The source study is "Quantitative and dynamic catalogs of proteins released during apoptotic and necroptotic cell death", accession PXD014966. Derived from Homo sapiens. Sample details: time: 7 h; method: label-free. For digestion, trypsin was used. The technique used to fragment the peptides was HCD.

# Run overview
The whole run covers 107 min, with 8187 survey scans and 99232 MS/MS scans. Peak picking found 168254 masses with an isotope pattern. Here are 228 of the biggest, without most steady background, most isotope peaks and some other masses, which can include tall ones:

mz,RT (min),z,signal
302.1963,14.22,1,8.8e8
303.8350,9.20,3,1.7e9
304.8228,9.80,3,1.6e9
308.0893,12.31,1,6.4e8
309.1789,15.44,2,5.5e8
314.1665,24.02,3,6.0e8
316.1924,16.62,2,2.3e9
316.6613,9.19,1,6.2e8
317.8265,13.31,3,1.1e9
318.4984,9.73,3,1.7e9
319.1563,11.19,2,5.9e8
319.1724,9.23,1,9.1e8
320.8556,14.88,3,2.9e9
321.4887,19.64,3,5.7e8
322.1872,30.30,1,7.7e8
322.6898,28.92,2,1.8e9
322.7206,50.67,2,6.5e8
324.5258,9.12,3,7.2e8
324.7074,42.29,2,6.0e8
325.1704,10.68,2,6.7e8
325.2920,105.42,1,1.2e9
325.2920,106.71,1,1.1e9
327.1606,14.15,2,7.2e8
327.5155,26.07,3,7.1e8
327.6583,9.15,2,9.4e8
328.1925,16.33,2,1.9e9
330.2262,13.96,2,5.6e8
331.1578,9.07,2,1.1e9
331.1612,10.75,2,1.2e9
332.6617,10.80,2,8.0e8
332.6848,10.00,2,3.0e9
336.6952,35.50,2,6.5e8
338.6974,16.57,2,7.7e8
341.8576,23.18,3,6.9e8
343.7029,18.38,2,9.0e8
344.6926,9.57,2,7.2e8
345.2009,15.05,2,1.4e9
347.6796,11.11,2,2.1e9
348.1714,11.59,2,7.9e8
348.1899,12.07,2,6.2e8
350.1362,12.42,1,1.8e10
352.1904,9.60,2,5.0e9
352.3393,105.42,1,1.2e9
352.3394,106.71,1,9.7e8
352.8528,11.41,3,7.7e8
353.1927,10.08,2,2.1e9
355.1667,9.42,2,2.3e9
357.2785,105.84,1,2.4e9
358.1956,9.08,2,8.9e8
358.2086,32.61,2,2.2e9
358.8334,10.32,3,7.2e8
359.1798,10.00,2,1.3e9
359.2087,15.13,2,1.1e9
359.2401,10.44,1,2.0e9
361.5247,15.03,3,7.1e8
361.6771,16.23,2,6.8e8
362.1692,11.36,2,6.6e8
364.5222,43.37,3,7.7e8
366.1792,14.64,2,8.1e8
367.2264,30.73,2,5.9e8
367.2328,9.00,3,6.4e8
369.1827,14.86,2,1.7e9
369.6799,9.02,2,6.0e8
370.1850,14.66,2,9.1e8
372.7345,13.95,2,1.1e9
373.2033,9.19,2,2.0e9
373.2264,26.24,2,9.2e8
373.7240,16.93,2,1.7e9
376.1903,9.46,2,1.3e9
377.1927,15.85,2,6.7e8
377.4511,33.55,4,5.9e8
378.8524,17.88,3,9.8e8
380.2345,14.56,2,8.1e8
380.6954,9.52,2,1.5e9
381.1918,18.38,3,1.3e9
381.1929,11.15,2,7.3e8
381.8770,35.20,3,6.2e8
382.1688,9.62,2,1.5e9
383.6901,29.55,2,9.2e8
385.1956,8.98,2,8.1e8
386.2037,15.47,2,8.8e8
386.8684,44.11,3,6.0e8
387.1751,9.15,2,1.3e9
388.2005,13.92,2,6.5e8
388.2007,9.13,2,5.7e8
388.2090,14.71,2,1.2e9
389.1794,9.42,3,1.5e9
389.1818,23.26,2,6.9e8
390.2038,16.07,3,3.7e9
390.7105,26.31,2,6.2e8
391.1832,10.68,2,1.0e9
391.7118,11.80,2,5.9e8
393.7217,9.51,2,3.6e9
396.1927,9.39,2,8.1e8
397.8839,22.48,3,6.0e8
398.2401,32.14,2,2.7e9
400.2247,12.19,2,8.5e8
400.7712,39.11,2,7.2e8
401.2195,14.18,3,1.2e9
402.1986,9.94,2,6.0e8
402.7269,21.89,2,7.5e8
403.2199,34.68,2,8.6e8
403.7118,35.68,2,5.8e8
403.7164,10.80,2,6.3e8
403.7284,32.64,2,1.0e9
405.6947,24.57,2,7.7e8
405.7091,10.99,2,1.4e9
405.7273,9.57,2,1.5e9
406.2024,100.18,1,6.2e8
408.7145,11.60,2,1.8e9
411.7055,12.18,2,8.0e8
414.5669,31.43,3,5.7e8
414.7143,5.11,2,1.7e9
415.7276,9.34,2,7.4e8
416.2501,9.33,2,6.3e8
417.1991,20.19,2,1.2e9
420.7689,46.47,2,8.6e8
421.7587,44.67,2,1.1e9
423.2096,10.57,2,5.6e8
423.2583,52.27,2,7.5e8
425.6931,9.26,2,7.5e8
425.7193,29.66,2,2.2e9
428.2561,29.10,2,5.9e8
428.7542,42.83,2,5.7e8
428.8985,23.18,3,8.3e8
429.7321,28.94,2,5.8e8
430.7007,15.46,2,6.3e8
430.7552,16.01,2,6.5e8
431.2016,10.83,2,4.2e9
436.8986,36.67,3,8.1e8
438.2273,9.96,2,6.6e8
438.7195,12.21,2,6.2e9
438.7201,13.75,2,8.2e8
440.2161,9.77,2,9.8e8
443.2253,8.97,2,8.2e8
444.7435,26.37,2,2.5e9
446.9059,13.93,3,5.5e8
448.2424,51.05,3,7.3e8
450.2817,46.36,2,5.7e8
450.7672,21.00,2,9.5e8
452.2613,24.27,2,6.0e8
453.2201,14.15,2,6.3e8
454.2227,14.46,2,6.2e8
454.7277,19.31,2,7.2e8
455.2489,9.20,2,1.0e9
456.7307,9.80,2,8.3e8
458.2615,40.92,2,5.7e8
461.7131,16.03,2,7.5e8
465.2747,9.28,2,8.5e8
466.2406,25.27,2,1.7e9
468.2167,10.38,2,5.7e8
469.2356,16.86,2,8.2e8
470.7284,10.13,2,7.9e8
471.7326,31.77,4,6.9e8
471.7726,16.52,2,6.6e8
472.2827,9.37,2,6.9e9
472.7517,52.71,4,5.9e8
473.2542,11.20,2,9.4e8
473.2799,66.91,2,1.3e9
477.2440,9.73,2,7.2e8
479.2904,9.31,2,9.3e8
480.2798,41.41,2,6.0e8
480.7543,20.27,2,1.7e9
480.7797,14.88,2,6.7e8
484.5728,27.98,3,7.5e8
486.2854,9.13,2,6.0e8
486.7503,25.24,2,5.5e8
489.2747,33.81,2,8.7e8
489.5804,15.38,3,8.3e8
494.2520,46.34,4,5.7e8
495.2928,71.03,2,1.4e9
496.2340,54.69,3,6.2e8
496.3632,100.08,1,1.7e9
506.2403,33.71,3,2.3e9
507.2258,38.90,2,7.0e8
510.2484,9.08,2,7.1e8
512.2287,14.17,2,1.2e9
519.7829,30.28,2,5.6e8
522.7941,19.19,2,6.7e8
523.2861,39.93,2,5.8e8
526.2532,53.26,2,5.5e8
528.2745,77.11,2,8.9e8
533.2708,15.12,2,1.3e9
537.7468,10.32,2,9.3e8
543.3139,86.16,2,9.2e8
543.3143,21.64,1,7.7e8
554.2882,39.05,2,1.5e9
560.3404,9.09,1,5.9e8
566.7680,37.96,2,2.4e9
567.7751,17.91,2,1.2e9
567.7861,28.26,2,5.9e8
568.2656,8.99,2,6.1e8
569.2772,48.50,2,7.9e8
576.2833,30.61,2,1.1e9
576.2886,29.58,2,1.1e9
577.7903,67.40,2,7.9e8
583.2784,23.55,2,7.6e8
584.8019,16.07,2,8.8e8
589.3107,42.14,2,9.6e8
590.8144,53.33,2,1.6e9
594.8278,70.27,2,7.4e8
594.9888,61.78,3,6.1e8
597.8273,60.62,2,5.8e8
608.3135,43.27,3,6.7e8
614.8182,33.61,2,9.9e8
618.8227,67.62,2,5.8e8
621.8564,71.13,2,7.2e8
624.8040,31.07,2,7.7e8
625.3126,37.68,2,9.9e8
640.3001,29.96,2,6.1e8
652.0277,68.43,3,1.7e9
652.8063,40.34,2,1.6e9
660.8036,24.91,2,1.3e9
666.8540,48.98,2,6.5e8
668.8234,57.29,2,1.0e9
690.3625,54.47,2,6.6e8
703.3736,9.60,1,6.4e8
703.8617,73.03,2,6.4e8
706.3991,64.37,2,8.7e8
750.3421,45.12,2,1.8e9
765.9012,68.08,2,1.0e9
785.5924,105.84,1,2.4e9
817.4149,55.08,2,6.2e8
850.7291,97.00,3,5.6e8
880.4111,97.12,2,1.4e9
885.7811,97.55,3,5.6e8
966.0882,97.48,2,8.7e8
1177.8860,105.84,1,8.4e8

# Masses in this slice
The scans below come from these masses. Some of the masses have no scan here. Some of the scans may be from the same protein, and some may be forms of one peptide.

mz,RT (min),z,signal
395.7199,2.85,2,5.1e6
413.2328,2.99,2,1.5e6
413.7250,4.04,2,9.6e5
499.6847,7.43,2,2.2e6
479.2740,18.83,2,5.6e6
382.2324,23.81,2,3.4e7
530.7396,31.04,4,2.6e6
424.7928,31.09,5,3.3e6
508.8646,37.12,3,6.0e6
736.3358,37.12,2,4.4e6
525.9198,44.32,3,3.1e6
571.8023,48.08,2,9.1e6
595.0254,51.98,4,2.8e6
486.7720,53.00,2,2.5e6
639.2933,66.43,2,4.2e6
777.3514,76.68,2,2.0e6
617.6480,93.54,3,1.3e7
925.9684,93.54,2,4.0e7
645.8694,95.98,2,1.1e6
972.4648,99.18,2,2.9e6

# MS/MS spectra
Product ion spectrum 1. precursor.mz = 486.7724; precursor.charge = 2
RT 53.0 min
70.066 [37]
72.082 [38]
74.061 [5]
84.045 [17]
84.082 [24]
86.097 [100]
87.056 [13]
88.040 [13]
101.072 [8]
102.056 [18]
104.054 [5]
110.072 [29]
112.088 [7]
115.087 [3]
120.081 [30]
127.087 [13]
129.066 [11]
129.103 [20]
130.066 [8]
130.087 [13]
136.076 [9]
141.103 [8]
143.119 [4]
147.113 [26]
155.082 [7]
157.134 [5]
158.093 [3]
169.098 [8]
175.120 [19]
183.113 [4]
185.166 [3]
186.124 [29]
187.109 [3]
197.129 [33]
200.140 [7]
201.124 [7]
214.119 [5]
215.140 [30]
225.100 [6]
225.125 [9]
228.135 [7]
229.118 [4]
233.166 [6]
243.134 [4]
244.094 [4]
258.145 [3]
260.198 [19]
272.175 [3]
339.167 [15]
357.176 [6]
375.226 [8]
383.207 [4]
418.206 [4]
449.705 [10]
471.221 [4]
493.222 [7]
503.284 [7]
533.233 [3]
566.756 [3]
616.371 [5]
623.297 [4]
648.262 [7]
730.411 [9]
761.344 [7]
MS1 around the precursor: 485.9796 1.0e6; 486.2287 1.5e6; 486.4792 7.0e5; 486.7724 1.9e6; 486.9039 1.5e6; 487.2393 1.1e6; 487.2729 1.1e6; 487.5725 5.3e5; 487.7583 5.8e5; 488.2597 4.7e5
Assignment: EINLQDIK
Confidence: 99%
Other possibilities: none found
Marked peaks: y1 (147.113), y2 (260.198), y3 (375.226), y4 (503.284), y5 (616.371), y6 (730.411), b2 (243.134), b3 (357.176), y1-H2O (129.103), y1-NH3 (130.087), b2-H2O (225.125), b3-H2O (339.167), a1 (102.056), a2 (215.140), internal NLQD (471.221), imm E-H2O (84.045), imm K-NH3 (84.082), imm L/I (86.097), imm N (87.056), imm D (88.040), imm Q (101.072)
Another precursor seems to contribute: NVLFSHLDDNER [z=3] - y1 (175.120), b2 (214.119), y3 (418.206), y4 (533.233), y5 (648.262), y6 (761.344)

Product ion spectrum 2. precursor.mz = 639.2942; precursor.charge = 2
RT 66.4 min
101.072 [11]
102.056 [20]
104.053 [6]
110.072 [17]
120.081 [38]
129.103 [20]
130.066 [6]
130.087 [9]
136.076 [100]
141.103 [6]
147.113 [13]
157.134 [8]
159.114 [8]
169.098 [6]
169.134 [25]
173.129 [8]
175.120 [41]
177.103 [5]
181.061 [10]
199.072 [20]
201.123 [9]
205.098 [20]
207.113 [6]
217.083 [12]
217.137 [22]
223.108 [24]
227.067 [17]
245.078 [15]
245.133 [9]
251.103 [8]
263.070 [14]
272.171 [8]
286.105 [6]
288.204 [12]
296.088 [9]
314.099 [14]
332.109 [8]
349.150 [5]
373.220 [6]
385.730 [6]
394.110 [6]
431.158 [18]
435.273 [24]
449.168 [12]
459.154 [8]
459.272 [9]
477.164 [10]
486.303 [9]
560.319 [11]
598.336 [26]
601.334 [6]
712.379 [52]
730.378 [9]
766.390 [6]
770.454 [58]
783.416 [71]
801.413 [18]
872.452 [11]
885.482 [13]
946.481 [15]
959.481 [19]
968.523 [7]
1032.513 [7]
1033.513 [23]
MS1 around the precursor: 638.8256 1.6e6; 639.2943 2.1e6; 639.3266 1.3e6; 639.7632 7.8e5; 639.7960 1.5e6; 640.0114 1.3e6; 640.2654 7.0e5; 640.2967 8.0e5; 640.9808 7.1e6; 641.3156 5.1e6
Assignment: EDSYANYFIR
Confidence: 99%
Other possibilities: none found
Marked peaks: y1 (175.120), y2 (288.204), y3 (435.273), y4 (598.336), y5 (712.379), y6 (783.416), y7 (946.481), y8 (1033.513), b2 (245.078), b3 (332.109), y6-NH3 (766.390), b2-H2O (227.067), b3-H2O (314.099), b4-H2O (477.164), a1 (102.056), a2 (217.083), internal SY-CO (223.108), internal SY (251.103), internal YAN (349.150), imm F (120.081), imm Y (136.076)

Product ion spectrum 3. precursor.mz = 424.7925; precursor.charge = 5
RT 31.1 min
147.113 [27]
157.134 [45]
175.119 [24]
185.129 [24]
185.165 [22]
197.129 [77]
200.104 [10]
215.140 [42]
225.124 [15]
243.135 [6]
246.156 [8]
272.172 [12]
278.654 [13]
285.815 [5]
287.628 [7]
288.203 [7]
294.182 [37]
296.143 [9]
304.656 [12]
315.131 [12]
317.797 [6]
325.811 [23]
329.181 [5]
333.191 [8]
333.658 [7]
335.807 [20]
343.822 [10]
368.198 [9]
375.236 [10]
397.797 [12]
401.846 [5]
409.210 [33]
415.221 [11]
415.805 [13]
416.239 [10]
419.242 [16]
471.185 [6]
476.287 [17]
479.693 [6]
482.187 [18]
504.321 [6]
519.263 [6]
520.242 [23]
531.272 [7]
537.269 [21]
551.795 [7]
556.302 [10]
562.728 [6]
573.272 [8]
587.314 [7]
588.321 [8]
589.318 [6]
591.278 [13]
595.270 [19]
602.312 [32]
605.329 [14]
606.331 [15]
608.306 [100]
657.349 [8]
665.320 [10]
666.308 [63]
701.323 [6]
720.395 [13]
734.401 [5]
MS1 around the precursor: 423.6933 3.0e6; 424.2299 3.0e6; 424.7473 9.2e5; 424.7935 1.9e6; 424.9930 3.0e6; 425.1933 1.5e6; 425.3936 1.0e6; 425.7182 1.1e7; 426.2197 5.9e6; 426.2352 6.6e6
Assignment: ENHGQADHSPSMTATHFPR
Confidence: 90%
Other possibilities: none found
Marked peaks: y1 (175.119), y2 (272.172), y3 (419.242), y4 (556.302), y4(2+) (278.654), y5 (657.349), y5(2+) (329.181), y7(2+) (415.221), b9-H2O(2+) (479.693)

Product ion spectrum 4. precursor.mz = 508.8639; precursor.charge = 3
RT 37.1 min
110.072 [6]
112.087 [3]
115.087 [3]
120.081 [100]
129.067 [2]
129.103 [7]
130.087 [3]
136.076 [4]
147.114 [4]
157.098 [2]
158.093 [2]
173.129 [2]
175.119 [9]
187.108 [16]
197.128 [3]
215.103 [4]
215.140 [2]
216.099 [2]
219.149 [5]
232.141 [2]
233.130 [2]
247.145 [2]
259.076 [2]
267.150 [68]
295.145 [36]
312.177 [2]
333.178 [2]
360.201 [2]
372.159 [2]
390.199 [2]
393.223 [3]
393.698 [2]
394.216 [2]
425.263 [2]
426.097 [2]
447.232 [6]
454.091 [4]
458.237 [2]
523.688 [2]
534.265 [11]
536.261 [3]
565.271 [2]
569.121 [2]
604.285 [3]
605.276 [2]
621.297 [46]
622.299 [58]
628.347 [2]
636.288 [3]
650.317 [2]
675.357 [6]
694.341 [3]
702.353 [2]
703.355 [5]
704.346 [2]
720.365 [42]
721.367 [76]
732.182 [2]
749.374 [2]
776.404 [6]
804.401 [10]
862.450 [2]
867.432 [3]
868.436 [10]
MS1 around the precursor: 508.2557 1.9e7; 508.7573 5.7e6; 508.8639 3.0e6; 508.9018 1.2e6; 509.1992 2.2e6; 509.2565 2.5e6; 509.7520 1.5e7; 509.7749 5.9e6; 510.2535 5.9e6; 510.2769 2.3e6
Assignment: DREDYVPYTGEK and an iron(III) ion in place of three protons (+52.911 Da), position not fixed by the fragments
Confidence: 40%
Other possibilities: none found
Marked peaks: y1 (147.114), y3 (333.178), y6 (694.341), y9(2+) (536.261), b3 (454.091), b4 (569.121), b5 (732.182), y1-H2O (129.103), y1-NH3 (130.087), a3 (426.097), imm R-NH3 (112.087), imm Y (136.076)

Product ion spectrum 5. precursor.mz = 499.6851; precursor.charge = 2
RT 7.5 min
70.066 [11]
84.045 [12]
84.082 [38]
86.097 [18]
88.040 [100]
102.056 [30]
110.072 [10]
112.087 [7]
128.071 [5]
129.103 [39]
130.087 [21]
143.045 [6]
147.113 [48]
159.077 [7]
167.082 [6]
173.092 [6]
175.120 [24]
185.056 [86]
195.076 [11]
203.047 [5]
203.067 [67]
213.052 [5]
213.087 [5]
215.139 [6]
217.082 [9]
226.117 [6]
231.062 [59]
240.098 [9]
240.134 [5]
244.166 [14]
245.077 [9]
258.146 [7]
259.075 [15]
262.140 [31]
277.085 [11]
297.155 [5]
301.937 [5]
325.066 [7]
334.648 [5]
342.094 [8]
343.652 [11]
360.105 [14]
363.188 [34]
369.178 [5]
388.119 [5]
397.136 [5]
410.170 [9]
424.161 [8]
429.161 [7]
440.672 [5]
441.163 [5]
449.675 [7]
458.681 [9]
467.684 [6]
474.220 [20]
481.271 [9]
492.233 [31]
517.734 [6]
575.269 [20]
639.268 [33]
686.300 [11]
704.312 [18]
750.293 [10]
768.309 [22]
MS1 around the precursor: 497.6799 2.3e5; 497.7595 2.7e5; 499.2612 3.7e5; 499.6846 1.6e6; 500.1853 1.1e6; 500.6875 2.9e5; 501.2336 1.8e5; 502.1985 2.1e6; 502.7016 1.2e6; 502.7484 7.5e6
Assignment: DDEM[+15.9949]ETDK
Confidence: 99%
Other possibilities: none found
Marked peaks: y1 (147.113), y2 (262.140), y3 (363.188), y4 (492.233), y5 (639.268), y6 (768.309), b2 (231.062), b3 (360.105), y1-H2O (129.103), y1-NH3 (130.087), y4-H2O (474.220), y5-CH4SO (575.269), y6-CH4SO (704.312), y6-H2O (750.293), b2-H2O (213.052), b3-H2O (342.094), a1 (88.040), a2 (203.067), parent-CH4SO(2+) (467.684), internal TD (217.082), internal DE (245.077), internal EM[+15.9949]-H2O (259.075), internal EM[+15.9949] (277.085), imm E-H2O (84.045), imm K-NH3 (84.082), imm E (102.056)

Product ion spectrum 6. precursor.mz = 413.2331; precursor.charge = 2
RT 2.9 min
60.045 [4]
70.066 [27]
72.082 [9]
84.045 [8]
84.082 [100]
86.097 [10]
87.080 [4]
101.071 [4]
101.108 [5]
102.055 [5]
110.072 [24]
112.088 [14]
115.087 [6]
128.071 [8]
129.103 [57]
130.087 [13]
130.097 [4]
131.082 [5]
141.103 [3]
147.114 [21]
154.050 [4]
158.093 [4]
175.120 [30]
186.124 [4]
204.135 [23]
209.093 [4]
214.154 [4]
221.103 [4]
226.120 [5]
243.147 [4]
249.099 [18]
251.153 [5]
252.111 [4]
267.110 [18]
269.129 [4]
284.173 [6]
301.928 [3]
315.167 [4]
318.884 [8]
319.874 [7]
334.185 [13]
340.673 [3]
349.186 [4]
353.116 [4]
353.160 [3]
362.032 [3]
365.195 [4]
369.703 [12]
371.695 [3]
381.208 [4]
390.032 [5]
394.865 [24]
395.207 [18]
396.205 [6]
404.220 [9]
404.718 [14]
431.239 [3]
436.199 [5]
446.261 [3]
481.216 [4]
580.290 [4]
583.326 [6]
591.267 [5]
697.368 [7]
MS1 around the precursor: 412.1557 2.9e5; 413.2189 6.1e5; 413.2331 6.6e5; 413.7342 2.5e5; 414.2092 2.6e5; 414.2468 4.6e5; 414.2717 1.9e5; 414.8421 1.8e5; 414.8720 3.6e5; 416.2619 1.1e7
Assignment: KNHLEGK
Confidence: 98%
Other possibilities: none found
Marked peaks: y1 (147.114), y2 (204.135), y4 (446.261), y5 (583.326), y6 (697.368), y6(2+) (349.186), b2 (243.147), y1-H2O (129.103), y1-NH3 (130.087), y2-H2O (186.124), y3-H2O (315.167), y6-NH3(2+) (340.673), b2-NH3 (226.120), a1 (101.108), parent-NH3(2+) (404.718), internal NHL (365.195), imm E-H2O (84.045), imm K-NH3 (84.082), imm L/I (86.097), imm E (102.055), imm H (110.072)

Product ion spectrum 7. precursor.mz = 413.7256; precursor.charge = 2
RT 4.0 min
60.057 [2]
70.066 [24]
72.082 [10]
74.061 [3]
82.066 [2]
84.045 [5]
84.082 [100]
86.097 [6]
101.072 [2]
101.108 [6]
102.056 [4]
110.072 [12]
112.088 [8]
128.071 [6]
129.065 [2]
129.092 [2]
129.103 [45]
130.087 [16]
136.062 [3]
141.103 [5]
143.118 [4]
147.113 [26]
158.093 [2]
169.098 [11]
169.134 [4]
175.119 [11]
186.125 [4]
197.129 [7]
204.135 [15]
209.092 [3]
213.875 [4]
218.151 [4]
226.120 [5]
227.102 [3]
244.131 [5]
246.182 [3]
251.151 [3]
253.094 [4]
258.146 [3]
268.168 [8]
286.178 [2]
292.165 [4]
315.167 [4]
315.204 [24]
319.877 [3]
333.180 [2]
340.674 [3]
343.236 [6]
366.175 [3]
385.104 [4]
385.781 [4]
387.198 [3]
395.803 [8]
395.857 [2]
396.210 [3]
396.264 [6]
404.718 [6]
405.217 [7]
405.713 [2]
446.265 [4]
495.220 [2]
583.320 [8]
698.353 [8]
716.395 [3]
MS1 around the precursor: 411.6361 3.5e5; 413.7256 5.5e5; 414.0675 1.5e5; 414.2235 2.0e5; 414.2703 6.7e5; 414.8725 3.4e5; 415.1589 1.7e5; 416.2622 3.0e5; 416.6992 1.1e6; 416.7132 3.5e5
Against scan 6, the neutral mass is about 0.99 Da heavier. Shared peaks include that scan's y1, y2, y4 and y5. Moved by the same mass: scan 6's b2 to 244.131, y6 to 698.353.
Assignment: KN[+0.9840]HLEGK
Confidence: 99%
Other possibilities: none found
Marked peaks: y1 (147.113), y2 (204.135), y3 (333.180), y4 (446.265), y5 (583.320), y5(2+) (292.165), y6 (698.353), b2 (244.131), b6(2+) (340.674), y1-H2O (129.103), y1-NH3 (130.087), y2-H2O (186.125), y3-H2O (315.167), b2-H2O (226.120), b2-NH3 (227.102), a1 (101.108), parent-H2O(2+) (404.718), parent-NH3(2+) (405.217), internal N[+0.9840]HLE (495.220), imm E-H2O (84.045), imm K-NH3 (84.082), imm L/I (86.097), imm E (102.056), imm H (110.072)

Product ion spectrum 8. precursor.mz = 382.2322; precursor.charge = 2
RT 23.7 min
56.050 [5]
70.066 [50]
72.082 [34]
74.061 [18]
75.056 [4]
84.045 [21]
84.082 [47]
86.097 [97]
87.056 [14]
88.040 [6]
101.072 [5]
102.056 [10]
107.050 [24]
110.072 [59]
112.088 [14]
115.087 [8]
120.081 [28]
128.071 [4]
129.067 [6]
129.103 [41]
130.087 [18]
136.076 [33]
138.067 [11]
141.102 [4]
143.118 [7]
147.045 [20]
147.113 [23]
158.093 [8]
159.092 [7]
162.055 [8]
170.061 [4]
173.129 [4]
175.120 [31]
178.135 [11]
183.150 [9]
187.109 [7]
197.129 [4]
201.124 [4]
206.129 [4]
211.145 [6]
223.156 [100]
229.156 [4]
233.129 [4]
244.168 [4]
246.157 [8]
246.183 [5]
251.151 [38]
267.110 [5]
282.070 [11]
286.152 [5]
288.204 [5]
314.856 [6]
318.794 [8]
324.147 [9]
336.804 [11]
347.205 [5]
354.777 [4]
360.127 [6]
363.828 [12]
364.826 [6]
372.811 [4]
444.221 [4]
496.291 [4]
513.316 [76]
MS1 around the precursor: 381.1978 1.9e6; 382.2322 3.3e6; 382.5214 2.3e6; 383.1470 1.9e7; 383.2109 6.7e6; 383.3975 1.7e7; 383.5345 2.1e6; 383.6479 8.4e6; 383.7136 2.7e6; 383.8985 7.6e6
Assignment: HIPIAGR
Confidence: 45%
Other possibilities: none found
Marked peaks: y1 (175.120), y5 (513.316), b2 (251.151), y1-NH3 (158.093), y3-NH3 (286.152), y5-NH3 (496.291), a2 (223.156), internal AG-CO (101.072), internal AG (129.067), internal IP-CO (183.150), internal IP (211.145), imm P (70.066), imm L/I (86.097), imm H (110.072), imm R-NH3 (112.088)

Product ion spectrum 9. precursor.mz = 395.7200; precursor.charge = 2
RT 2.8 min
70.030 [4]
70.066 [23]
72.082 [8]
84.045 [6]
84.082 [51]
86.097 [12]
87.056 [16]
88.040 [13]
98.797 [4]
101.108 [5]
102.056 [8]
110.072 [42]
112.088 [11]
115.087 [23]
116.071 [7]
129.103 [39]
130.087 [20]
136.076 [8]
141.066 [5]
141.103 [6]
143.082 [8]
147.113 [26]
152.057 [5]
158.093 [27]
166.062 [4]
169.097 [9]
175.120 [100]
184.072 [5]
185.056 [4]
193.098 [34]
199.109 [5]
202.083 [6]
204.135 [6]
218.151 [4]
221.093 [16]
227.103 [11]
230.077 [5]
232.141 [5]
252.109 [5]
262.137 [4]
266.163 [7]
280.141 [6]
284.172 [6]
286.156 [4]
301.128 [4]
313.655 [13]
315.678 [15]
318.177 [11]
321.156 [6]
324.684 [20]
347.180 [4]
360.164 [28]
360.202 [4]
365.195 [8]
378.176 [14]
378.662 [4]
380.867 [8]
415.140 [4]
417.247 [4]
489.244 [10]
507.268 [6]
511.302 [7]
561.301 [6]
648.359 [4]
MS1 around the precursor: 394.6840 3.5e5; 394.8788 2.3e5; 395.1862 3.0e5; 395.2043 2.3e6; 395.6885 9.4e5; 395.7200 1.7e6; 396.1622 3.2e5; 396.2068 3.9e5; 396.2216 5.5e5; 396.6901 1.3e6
Assignment: AAHNIHK
Confidence: 95%
Other possibilities: none found
Marked peaks: y1 (147.113), y2 (284.172), y4 (511.302), y5 (648.359), y5(2+) (324.684), y6(2+) (360.202), b2 (143.082), b3 (280.141), b5 (507.268), y1-H2O (129.103), y1-NH3 (130.087), y2-H2O (266.163), a2 (115.087), internal HNI (365.195), imm K-NH3 (84.082), imm L/I (86.097), imm N (87.056), imm K (101.108), imm H (110.072)

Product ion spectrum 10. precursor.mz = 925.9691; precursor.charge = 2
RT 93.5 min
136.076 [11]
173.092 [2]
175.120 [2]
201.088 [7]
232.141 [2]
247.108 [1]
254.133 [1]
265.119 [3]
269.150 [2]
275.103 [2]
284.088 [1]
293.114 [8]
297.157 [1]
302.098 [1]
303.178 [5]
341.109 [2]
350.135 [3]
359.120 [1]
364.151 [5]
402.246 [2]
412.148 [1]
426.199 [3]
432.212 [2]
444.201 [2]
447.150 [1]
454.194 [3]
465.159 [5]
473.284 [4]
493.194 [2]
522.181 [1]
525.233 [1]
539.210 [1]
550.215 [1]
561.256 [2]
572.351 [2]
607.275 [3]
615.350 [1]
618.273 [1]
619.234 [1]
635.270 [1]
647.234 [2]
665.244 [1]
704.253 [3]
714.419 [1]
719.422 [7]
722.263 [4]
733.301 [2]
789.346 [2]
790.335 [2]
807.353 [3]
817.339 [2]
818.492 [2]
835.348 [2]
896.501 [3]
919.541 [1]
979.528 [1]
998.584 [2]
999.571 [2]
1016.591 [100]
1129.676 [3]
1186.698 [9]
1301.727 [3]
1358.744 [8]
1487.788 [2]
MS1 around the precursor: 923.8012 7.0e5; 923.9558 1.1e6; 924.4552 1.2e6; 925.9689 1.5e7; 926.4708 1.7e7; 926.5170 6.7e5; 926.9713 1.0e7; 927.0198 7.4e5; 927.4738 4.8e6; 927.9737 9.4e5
Assignment: AEYEGDGIPTVFVAVAGR
Confidence: 99%
Other possibilities: none found
Marked peaks: y1 (175.120), y2 (232.141), y3 (303.178), y4 (402.246), y5 (473.284), y6 (572.351), y7 (719.422), y8 (818.492), y9 (919.541), y10 (1016.591), y11 (1129.676), y12 (1186.698), y13 (1301.727), y14 (1358.744), y15 (1487.788), b2 (201.088), b3 (364.151), b4 (493.194), b5 (550.215), b6 (665.244), b7 (722.263), b8 (835.348), y10-H2O (998.584), y10-NH3 (999.571), b6-H2O (647.234), b7-H2O (704.253), b8-H2O (817.339), a2 (173.092), a8 (807.353), internal EY-CO (265.119), internal EY-H2O (275.103), internal EGD-H2O (284.088), internal EY (293.114), internal EGD (302.098), internal YEG (350.135), internal EGDG (359.120), internal PTVFVA (615.350), imm Y (136.076)

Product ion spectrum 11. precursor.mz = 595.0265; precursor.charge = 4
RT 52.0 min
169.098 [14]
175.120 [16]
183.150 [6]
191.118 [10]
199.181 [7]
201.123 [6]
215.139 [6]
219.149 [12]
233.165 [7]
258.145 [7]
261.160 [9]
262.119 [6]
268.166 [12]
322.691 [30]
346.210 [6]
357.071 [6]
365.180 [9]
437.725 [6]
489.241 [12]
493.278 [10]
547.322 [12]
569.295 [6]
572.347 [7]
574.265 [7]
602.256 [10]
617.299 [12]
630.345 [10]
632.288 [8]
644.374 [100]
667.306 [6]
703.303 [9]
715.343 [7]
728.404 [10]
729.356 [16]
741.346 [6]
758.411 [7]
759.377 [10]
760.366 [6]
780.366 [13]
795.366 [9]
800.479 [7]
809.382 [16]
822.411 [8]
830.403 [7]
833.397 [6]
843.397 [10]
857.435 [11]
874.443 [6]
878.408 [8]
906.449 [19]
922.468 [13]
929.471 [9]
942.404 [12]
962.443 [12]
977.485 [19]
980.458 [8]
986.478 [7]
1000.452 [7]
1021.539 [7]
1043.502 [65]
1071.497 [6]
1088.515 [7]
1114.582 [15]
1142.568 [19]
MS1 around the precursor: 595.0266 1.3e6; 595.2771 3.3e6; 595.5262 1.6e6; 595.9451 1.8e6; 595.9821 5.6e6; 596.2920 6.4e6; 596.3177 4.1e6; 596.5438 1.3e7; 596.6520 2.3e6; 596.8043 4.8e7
Assignment: AAFNQEHVSC[+57.0215]QQAFEHFAQK
Confidence: 90%
Other possibilities: none found
Marked peaks: y3 (346.210), y4 (493.278), y5 (630.345), y6 (759.377), y7 (906.449), y8 (977.485), y8(2+) (489.241), y10(2+) (617.299), y2-NH3 (258.145), y9-NH3 (1088.515)
Another precursor seems to contribute: IRLESEEEGVPSTAIR [z=3] - y1 (175.120), y5 (547.322), y6 (644.374), b7 (857.435), b8 (986.478), b9 (1043.502), b10 (1142.568)

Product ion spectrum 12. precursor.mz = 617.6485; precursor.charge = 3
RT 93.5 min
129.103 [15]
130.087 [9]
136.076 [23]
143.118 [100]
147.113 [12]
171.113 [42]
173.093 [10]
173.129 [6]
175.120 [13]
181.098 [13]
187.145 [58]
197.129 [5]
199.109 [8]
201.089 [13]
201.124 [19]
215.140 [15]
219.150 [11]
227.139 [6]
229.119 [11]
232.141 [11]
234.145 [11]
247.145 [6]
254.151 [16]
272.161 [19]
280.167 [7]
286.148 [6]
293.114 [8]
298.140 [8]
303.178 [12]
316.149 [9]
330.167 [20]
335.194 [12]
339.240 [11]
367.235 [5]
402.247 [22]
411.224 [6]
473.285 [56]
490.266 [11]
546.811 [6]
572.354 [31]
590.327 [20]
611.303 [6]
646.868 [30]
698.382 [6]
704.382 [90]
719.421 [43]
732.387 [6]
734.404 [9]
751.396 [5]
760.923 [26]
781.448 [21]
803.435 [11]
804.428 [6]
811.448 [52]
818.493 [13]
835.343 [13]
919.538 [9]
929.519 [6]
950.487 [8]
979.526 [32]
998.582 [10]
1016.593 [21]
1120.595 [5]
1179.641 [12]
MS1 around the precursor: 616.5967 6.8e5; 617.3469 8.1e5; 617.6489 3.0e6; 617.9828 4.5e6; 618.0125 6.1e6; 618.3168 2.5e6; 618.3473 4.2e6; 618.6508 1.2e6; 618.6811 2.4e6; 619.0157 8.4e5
Same neutral mass as scan 10, at another charge and at about the same time. Recurring here: that scan's y3, y4, y5, y6, y7, y8, y9 and y10.
Assignment: AEYEGDGIPTVFVAVAGR
Confidence: 99%
Other possibilities: none found
Marked peaks: y1 (175.120), y2 (232.141), y3 (303.178), y4 (402.247), y5 (473.285), y6 (572.354), y7 (719.421), y8 (818.493), y9 (919.538), y10 (1016.593), b2 (201.089), b8 (835.343), y3-NH3 (286.148), y10-H2O (998.582), a2 (173.093), imm Y (136.076)

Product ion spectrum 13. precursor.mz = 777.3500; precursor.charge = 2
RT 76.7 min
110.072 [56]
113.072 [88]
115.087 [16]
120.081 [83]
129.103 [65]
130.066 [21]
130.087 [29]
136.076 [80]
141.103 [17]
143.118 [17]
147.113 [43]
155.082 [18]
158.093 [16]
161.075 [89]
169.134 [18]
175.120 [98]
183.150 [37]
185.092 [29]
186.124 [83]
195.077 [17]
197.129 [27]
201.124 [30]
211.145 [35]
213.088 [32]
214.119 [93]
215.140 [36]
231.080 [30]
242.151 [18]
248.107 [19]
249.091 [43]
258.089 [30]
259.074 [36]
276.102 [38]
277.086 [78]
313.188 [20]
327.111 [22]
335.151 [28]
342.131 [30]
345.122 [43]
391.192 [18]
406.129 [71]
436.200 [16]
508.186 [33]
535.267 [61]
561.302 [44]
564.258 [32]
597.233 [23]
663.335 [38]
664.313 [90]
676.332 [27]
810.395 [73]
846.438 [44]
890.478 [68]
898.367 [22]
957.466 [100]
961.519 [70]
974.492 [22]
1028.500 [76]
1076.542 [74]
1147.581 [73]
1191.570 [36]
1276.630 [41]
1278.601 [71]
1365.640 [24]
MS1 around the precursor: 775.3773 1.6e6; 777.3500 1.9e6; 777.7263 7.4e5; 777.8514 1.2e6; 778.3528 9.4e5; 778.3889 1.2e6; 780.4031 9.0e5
Assignment: [+57.0215]-MSSYAFFVQTC[+57.0215]R
Confidence: 80%
Other possibilities: M[+57.0215]SSYAFFVQTC[+57.0215]R 10%
Marked peaks (best match): y1 (175.120), y2 (335.151), y3 (436.200), y4 (564.258), y6 (810.395), y7 (957.466), y8 (1028.500), y9 (1191.570), y10 (1278.601), y11 (1365.640), b2 (276.102), b5 (597.233), y1-NH3 (158.093), b2-H2O (258.089), b3-H2O (345.122), b4-H2O (508.186), a1 (161.075), a2 (248.107), imm F (120.081), imm Y (136.076)

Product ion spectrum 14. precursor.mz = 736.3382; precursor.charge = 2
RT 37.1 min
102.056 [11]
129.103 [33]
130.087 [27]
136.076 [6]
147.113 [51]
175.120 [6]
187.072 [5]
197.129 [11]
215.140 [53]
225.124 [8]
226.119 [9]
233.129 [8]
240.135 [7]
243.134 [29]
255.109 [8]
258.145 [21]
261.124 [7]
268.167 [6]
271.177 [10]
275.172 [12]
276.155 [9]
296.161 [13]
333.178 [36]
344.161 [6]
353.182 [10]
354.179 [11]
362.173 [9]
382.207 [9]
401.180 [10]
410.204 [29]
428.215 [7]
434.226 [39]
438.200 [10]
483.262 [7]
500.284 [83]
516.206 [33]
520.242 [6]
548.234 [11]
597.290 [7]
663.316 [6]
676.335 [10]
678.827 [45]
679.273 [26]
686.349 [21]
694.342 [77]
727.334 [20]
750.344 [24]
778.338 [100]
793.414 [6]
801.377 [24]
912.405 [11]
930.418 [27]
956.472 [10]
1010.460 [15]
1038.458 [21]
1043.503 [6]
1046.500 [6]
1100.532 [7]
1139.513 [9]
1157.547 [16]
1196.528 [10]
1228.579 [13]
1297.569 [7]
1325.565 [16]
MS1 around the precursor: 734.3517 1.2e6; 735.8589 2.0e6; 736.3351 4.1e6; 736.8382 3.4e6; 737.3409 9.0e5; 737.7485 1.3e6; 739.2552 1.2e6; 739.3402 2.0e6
Assignment: DREDYVPYTGEK
Confidence: 99%
Other possibilities: none found
Marked peaks: y1 (147.113), y2 (276.155), y3 (333.178), y4 (434.226), y5 (597.290), y6 (694.342), y7 (793.414), y8 (956.472), y11(2+) (678.827), b3 (401.180), b4 (516.206), b5 (679.273), b6 (778.338), b7(2+) (438.200), b8 (1038.458), b9 (1139.513), b10 (1196.528), b11 (1325.565), y1-H2O (129.103), y1-NH3 (130.087), y2-H2O (258.145), y6-H2O (676.335), b2-NH3 (255.109), a6 (750.344), a8 (1010.460), a11 (1297.569), parent-H2O(2+) (727.334), internal GE (187.072), internal VP (197.129), internal PY-CO (233.129), internal PY (261.124), internal PYT-H2O (344.161), internal PYT (362.173), internal PYTGE (548.234), imm E (102.056), imm Y (136.076)

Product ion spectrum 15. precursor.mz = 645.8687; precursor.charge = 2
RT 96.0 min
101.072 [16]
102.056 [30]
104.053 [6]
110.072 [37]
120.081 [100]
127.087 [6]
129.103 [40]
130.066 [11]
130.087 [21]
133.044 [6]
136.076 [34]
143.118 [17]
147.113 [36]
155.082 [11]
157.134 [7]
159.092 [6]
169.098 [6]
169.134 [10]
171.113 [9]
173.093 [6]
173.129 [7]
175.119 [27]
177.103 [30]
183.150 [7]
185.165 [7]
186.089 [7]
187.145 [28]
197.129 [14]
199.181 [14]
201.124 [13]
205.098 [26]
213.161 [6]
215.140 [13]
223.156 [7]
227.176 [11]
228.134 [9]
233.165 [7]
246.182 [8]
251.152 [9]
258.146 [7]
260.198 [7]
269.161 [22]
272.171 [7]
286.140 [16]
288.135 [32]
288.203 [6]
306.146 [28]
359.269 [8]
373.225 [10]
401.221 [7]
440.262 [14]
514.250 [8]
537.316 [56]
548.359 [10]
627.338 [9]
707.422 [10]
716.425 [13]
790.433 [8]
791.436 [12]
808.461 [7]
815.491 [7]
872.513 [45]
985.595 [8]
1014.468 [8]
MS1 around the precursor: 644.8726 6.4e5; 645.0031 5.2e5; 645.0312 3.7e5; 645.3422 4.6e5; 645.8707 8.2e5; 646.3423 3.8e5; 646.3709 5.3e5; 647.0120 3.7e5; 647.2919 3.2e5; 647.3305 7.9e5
Assignment: GFTLGVEDILVK
Confidence: 99%
Other possibilities: none found
Marked peaks: y1 (147.113), y2 (246.182), y3 (359.269), y6 (716.425), y7 (815.491), y8 (872.513), y9 (985.595), b2 (205.098), b3 (306.146), y1-H2O (129.103), y1-NH3 (130.087), b3-H2O (288.135), b4-H2O (401.221), a2 (177.103), internal GVE (286.140), imm E (102.056), imm F (120.081)

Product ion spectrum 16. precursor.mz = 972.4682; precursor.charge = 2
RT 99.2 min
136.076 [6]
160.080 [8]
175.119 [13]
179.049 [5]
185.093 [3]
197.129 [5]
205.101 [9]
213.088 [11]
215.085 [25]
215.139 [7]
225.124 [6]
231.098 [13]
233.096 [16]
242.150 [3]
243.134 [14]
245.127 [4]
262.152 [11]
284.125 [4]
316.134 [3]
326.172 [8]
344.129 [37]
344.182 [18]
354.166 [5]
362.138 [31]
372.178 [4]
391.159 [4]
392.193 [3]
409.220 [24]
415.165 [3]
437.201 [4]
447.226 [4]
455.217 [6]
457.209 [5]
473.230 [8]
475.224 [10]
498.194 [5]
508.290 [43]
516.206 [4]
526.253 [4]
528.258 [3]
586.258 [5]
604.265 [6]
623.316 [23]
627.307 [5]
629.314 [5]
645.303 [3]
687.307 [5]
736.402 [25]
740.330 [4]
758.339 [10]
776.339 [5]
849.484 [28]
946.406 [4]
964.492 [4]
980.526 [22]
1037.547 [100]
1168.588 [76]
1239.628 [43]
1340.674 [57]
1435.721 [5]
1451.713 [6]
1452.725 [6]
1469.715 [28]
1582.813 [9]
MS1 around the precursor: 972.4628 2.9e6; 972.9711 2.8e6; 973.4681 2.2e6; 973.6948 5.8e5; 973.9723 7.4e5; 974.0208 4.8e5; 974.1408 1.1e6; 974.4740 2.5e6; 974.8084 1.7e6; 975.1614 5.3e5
Assignment: MTELETAMGMIIDVFSR
Confidence: 99%
Other possibilities: none found
Marked peaks: y1 (175.119), y2 (262.152), y3 (409.220), y4 (508.290), y5 (623.316), y6 (736.402), y7 (849.484), y8 (980.526), y9 (1037.547), y10 (1168.588), y11 (1239.628), y12 (1340.674), y13 (1469.715), y14 (1582.813), b2 (233.096), b3 (362.138), b4 (475.224), b5 (604.265), y2-NH3 (245.127), y3-NH3 (392.193), y13-H2O (1451.713), b2-H2O (215.085), b3-H2O (344.129), b4-H2O (457.209), b5-H2O (586.258), b6-H2O (687.307), b7-H2O (758.339), b9-H2O (946.406), a2 (205.101), a4 (447.226), internal TE-H2O (213.088), internal EL-CO (215.139), internal EL-H2O (225.124), internal TE (231.098), internal EL (243.134), internal TEL-H2O (326.172), internal TEL (344.182), internal ELE-H2O (354.166), internal ELE (372.178), y13-H2O 13C (1452.725)

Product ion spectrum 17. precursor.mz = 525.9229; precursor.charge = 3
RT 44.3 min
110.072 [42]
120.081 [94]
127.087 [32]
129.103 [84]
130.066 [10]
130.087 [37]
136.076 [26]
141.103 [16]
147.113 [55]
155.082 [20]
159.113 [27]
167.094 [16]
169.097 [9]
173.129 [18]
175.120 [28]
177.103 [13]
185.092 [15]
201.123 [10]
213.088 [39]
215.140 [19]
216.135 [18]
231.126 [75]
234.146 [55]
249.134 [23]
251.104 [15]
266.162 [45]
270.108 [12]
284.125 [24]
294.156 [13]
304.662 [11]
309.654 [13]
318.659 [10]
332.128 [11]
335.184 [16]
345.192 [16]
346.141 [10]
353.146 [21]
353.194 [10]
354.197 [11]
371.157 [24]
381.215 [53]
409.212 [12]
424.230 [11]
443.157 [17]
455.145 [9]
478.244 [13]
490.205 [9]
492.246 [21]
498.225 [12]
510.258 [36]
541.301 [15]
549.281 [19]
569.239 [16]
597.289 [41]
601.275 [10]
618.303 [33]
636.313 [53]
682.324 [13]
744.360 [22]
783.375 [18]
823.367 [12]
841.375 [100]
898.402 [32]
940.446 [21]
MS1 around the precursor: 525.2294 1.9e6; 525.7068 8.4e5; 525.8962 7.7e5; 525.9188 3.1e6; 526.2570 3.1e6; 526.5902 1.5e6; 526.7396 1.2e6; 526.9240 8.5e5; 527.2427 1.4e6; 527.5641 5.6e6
Assignment: KHPDASVN[-17.0265]FSEFSK
Confidence: 40%
Other possibilities: none found
Marked peaks: y1 (147.113), y2 (234.146), y3 (381.215), y4 (510.258), y5 (597.289), y6 (744.360), y7 (841.375), y8 (940.446), b2 (266.162), b4 (478.244), b5 (549.281), b6 (636.313), b6(2+) (318.659), y1-H2O (129.103), y1-NH3 (130.087), y2-H2O (216.135), y4-H2O (492.246), y7-H2O (823.367), b2-NH3 (249.134), b6-H2O (618.303), b6-H2O(2+) (309.654), internal PD-CO (185.092), internal PD (213.088), internal PDA (284.125), internal N[-17.0265]FS (332.128), internal PDAS (371.157), imm H (110.072), imm F (120.081)

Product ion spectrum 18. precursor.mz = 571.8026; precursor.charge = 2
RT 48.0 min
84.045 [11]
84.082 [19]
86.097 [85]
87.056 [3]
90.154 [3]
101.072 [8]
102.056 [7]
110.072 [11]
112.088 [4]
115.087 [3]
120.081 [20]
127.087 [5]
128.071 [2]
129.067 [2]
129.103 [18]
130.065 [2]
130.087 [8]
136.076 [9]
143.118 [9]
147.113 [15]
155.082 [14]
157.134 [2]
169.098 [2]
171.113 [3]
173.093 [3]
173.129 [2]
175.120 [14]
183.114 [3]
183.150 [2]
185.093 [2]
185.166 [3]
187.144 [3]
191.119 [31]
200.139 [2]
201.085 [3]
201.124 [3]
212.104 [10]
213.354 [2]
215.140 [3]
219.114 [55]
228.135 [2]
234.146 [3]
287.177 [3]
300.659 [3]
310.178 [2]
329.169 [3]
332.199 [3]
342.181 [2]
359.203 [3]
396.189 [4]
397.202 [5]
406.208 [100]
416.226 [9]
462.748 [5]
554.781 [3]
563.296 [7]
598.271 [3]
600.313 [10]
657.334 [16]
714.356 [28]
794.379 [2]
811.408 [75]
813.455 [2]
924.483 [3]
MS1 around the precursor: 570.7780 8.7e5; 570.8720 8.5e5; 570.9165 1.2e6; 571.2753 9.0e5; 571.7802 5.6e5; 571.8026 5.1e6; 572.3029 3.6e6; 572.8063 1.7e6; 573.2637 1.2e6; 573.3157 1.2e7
Assignment: AFIPGGPSPGSR
Confidence: 98%
Other possibilities: none found
Marked peaks: y1 (175.120), y4 (416.226), y6 (600.313), y6(2+) (300.659), y7 (657.334), y7(2+) (329.169), y8 (714.356), y9 (811.408), y9(2+) (406.208), y10(2+) (462.748), b2 (219.114), b3 (332.199), y9-NH3 (794.379), y9-H2O(2+) (397.202), a2 (191.119), internal PG-CO (127.087), internal PG (155.082), internal PS (185.093), internal PGG (212.104), internal PGGPS (396.189), imm L/I (86.097), imm R-NH3 (112.088), imm F (120.081)

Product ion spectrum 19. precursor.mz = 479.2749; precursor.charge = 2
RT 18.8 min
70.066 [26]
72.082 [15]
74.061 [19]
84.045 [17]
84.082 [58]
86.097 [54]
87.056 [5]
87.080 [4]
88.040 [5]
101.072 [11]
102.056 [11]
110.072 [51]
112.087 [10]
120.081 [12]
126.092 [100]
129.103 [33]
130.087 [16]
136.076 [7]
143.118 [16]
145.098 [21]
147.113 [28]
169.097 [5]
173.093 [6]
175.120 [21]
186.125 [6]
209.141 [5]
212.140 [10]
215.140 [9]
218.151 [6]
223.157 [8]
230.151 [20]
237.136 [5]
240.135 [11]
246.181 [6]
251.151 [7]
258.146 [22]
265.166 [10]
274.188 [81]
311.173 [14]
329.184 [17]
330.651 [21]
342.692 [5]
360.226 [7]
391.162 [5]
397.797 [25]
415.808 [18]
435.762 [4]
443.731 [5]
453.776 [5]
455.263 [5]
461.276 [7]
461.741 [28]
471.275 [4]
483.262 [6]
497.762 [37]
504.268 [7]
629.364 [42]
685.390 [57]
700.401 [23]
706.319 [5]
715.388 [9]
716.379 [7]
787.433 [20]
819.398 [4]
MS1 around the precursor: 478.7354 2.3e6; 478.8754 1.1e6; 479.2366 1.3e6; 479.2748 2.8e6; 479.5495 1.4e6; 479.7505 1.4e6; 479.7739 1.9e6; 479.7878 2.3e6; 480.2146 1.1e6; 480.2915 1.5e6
Assignment: SIGALNQVR
Confidence: 90%
Other possibilities: none found
Marked peaks: y1 (175.120), y2 (274.188), y8(2+) (435.762), b3 (258.146), b4 (329.184), b3-H2O (240.135), b4-H2O (311.173), a3 (230.151), internal LNQV (455.263), imm V (72.082), imm Q-NH3 (84.045), imm L/I (86.097), imm N (87.056), imm Q (101.072), imm R-NH3 (112.087)

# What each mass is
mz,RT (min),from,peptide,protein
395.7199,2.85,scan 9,AAHNIHK,BARGIN (or a close relative)
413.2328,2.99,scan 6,KNHLEGK,PAICS
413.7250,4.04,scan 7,KN[+0.9840]HLEGK,PAICS
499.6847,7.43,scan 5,DDEM[+15.9949]ETDK,PSME2
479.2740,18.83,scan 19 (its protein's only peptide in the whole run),SIGALNQVR,KCNN4 (rests on one peptide)
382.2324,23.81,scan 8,HIPIAGR (only a guess),"ACTR3 (or a close relative), if the peptide is right"
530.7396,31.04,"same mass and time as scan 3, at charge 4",ENHGQADHSPSMTATHFPR,BARGIN (or a close relative)
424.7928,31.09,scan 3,ENHGQADHSPSMTATHFPR,BARGIN (or a close relative)
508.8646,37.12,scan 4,DREDYVPYTGEK with an iron(III) ion in place of three protons (+52.911 Da) (unlocalised) (only a guess),"TMOD3, if the peptide is right"
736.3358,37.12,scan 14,DREDYVPYTGEK,TMOD3
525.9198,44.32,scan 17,KHPDASVN[-17.0265]FSEFSK (only a guess),"HMGB1, if the peptide is right"
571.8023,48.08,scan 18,AFIPGGPSPGSR,PLBD2
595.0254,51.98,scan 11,AAFNQEHVSC[+57.0215]QQAFEHFAQK,KDM4B
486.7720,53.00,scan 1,EINLQDIK,EXOC4
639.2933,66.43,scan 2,EDSYANYFIR,BARGIN (or a close relative)
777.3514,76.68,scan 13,[+57.0215]-MSSYAFFVQTC[+57.0215]R (site uncertain),HMGB1 (or a close relative)
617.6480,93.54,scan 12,AEYEGDGIPTVFVAVAGR,PAICS
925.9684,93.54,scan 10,AEYEGDGIPTVFVAVAGR,PAICS
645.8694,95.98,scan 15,GFTLGVEDILVK,POLR1A
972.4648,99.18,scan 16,MTELETAMGMIIDVFSR,S100P

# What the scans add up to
- Scans 2, 3 and 9: 3 peptides of Bargin (BARGIN, Q6ZT62). These scans cover residues 53-59, 228-237 and 262-280 of its 677 residues. Each could also come from a close relative.
- Scans 6, 7, 10 and 12: 2 peptides of Bifunctional phosphoribosylaminoimidazole carboxylase/phosphoribosylaminoimidazole succinocarboxamide synthetase (PAICS, P22234). These scans cover residues 47-53 and 314-331 of its 425 residues.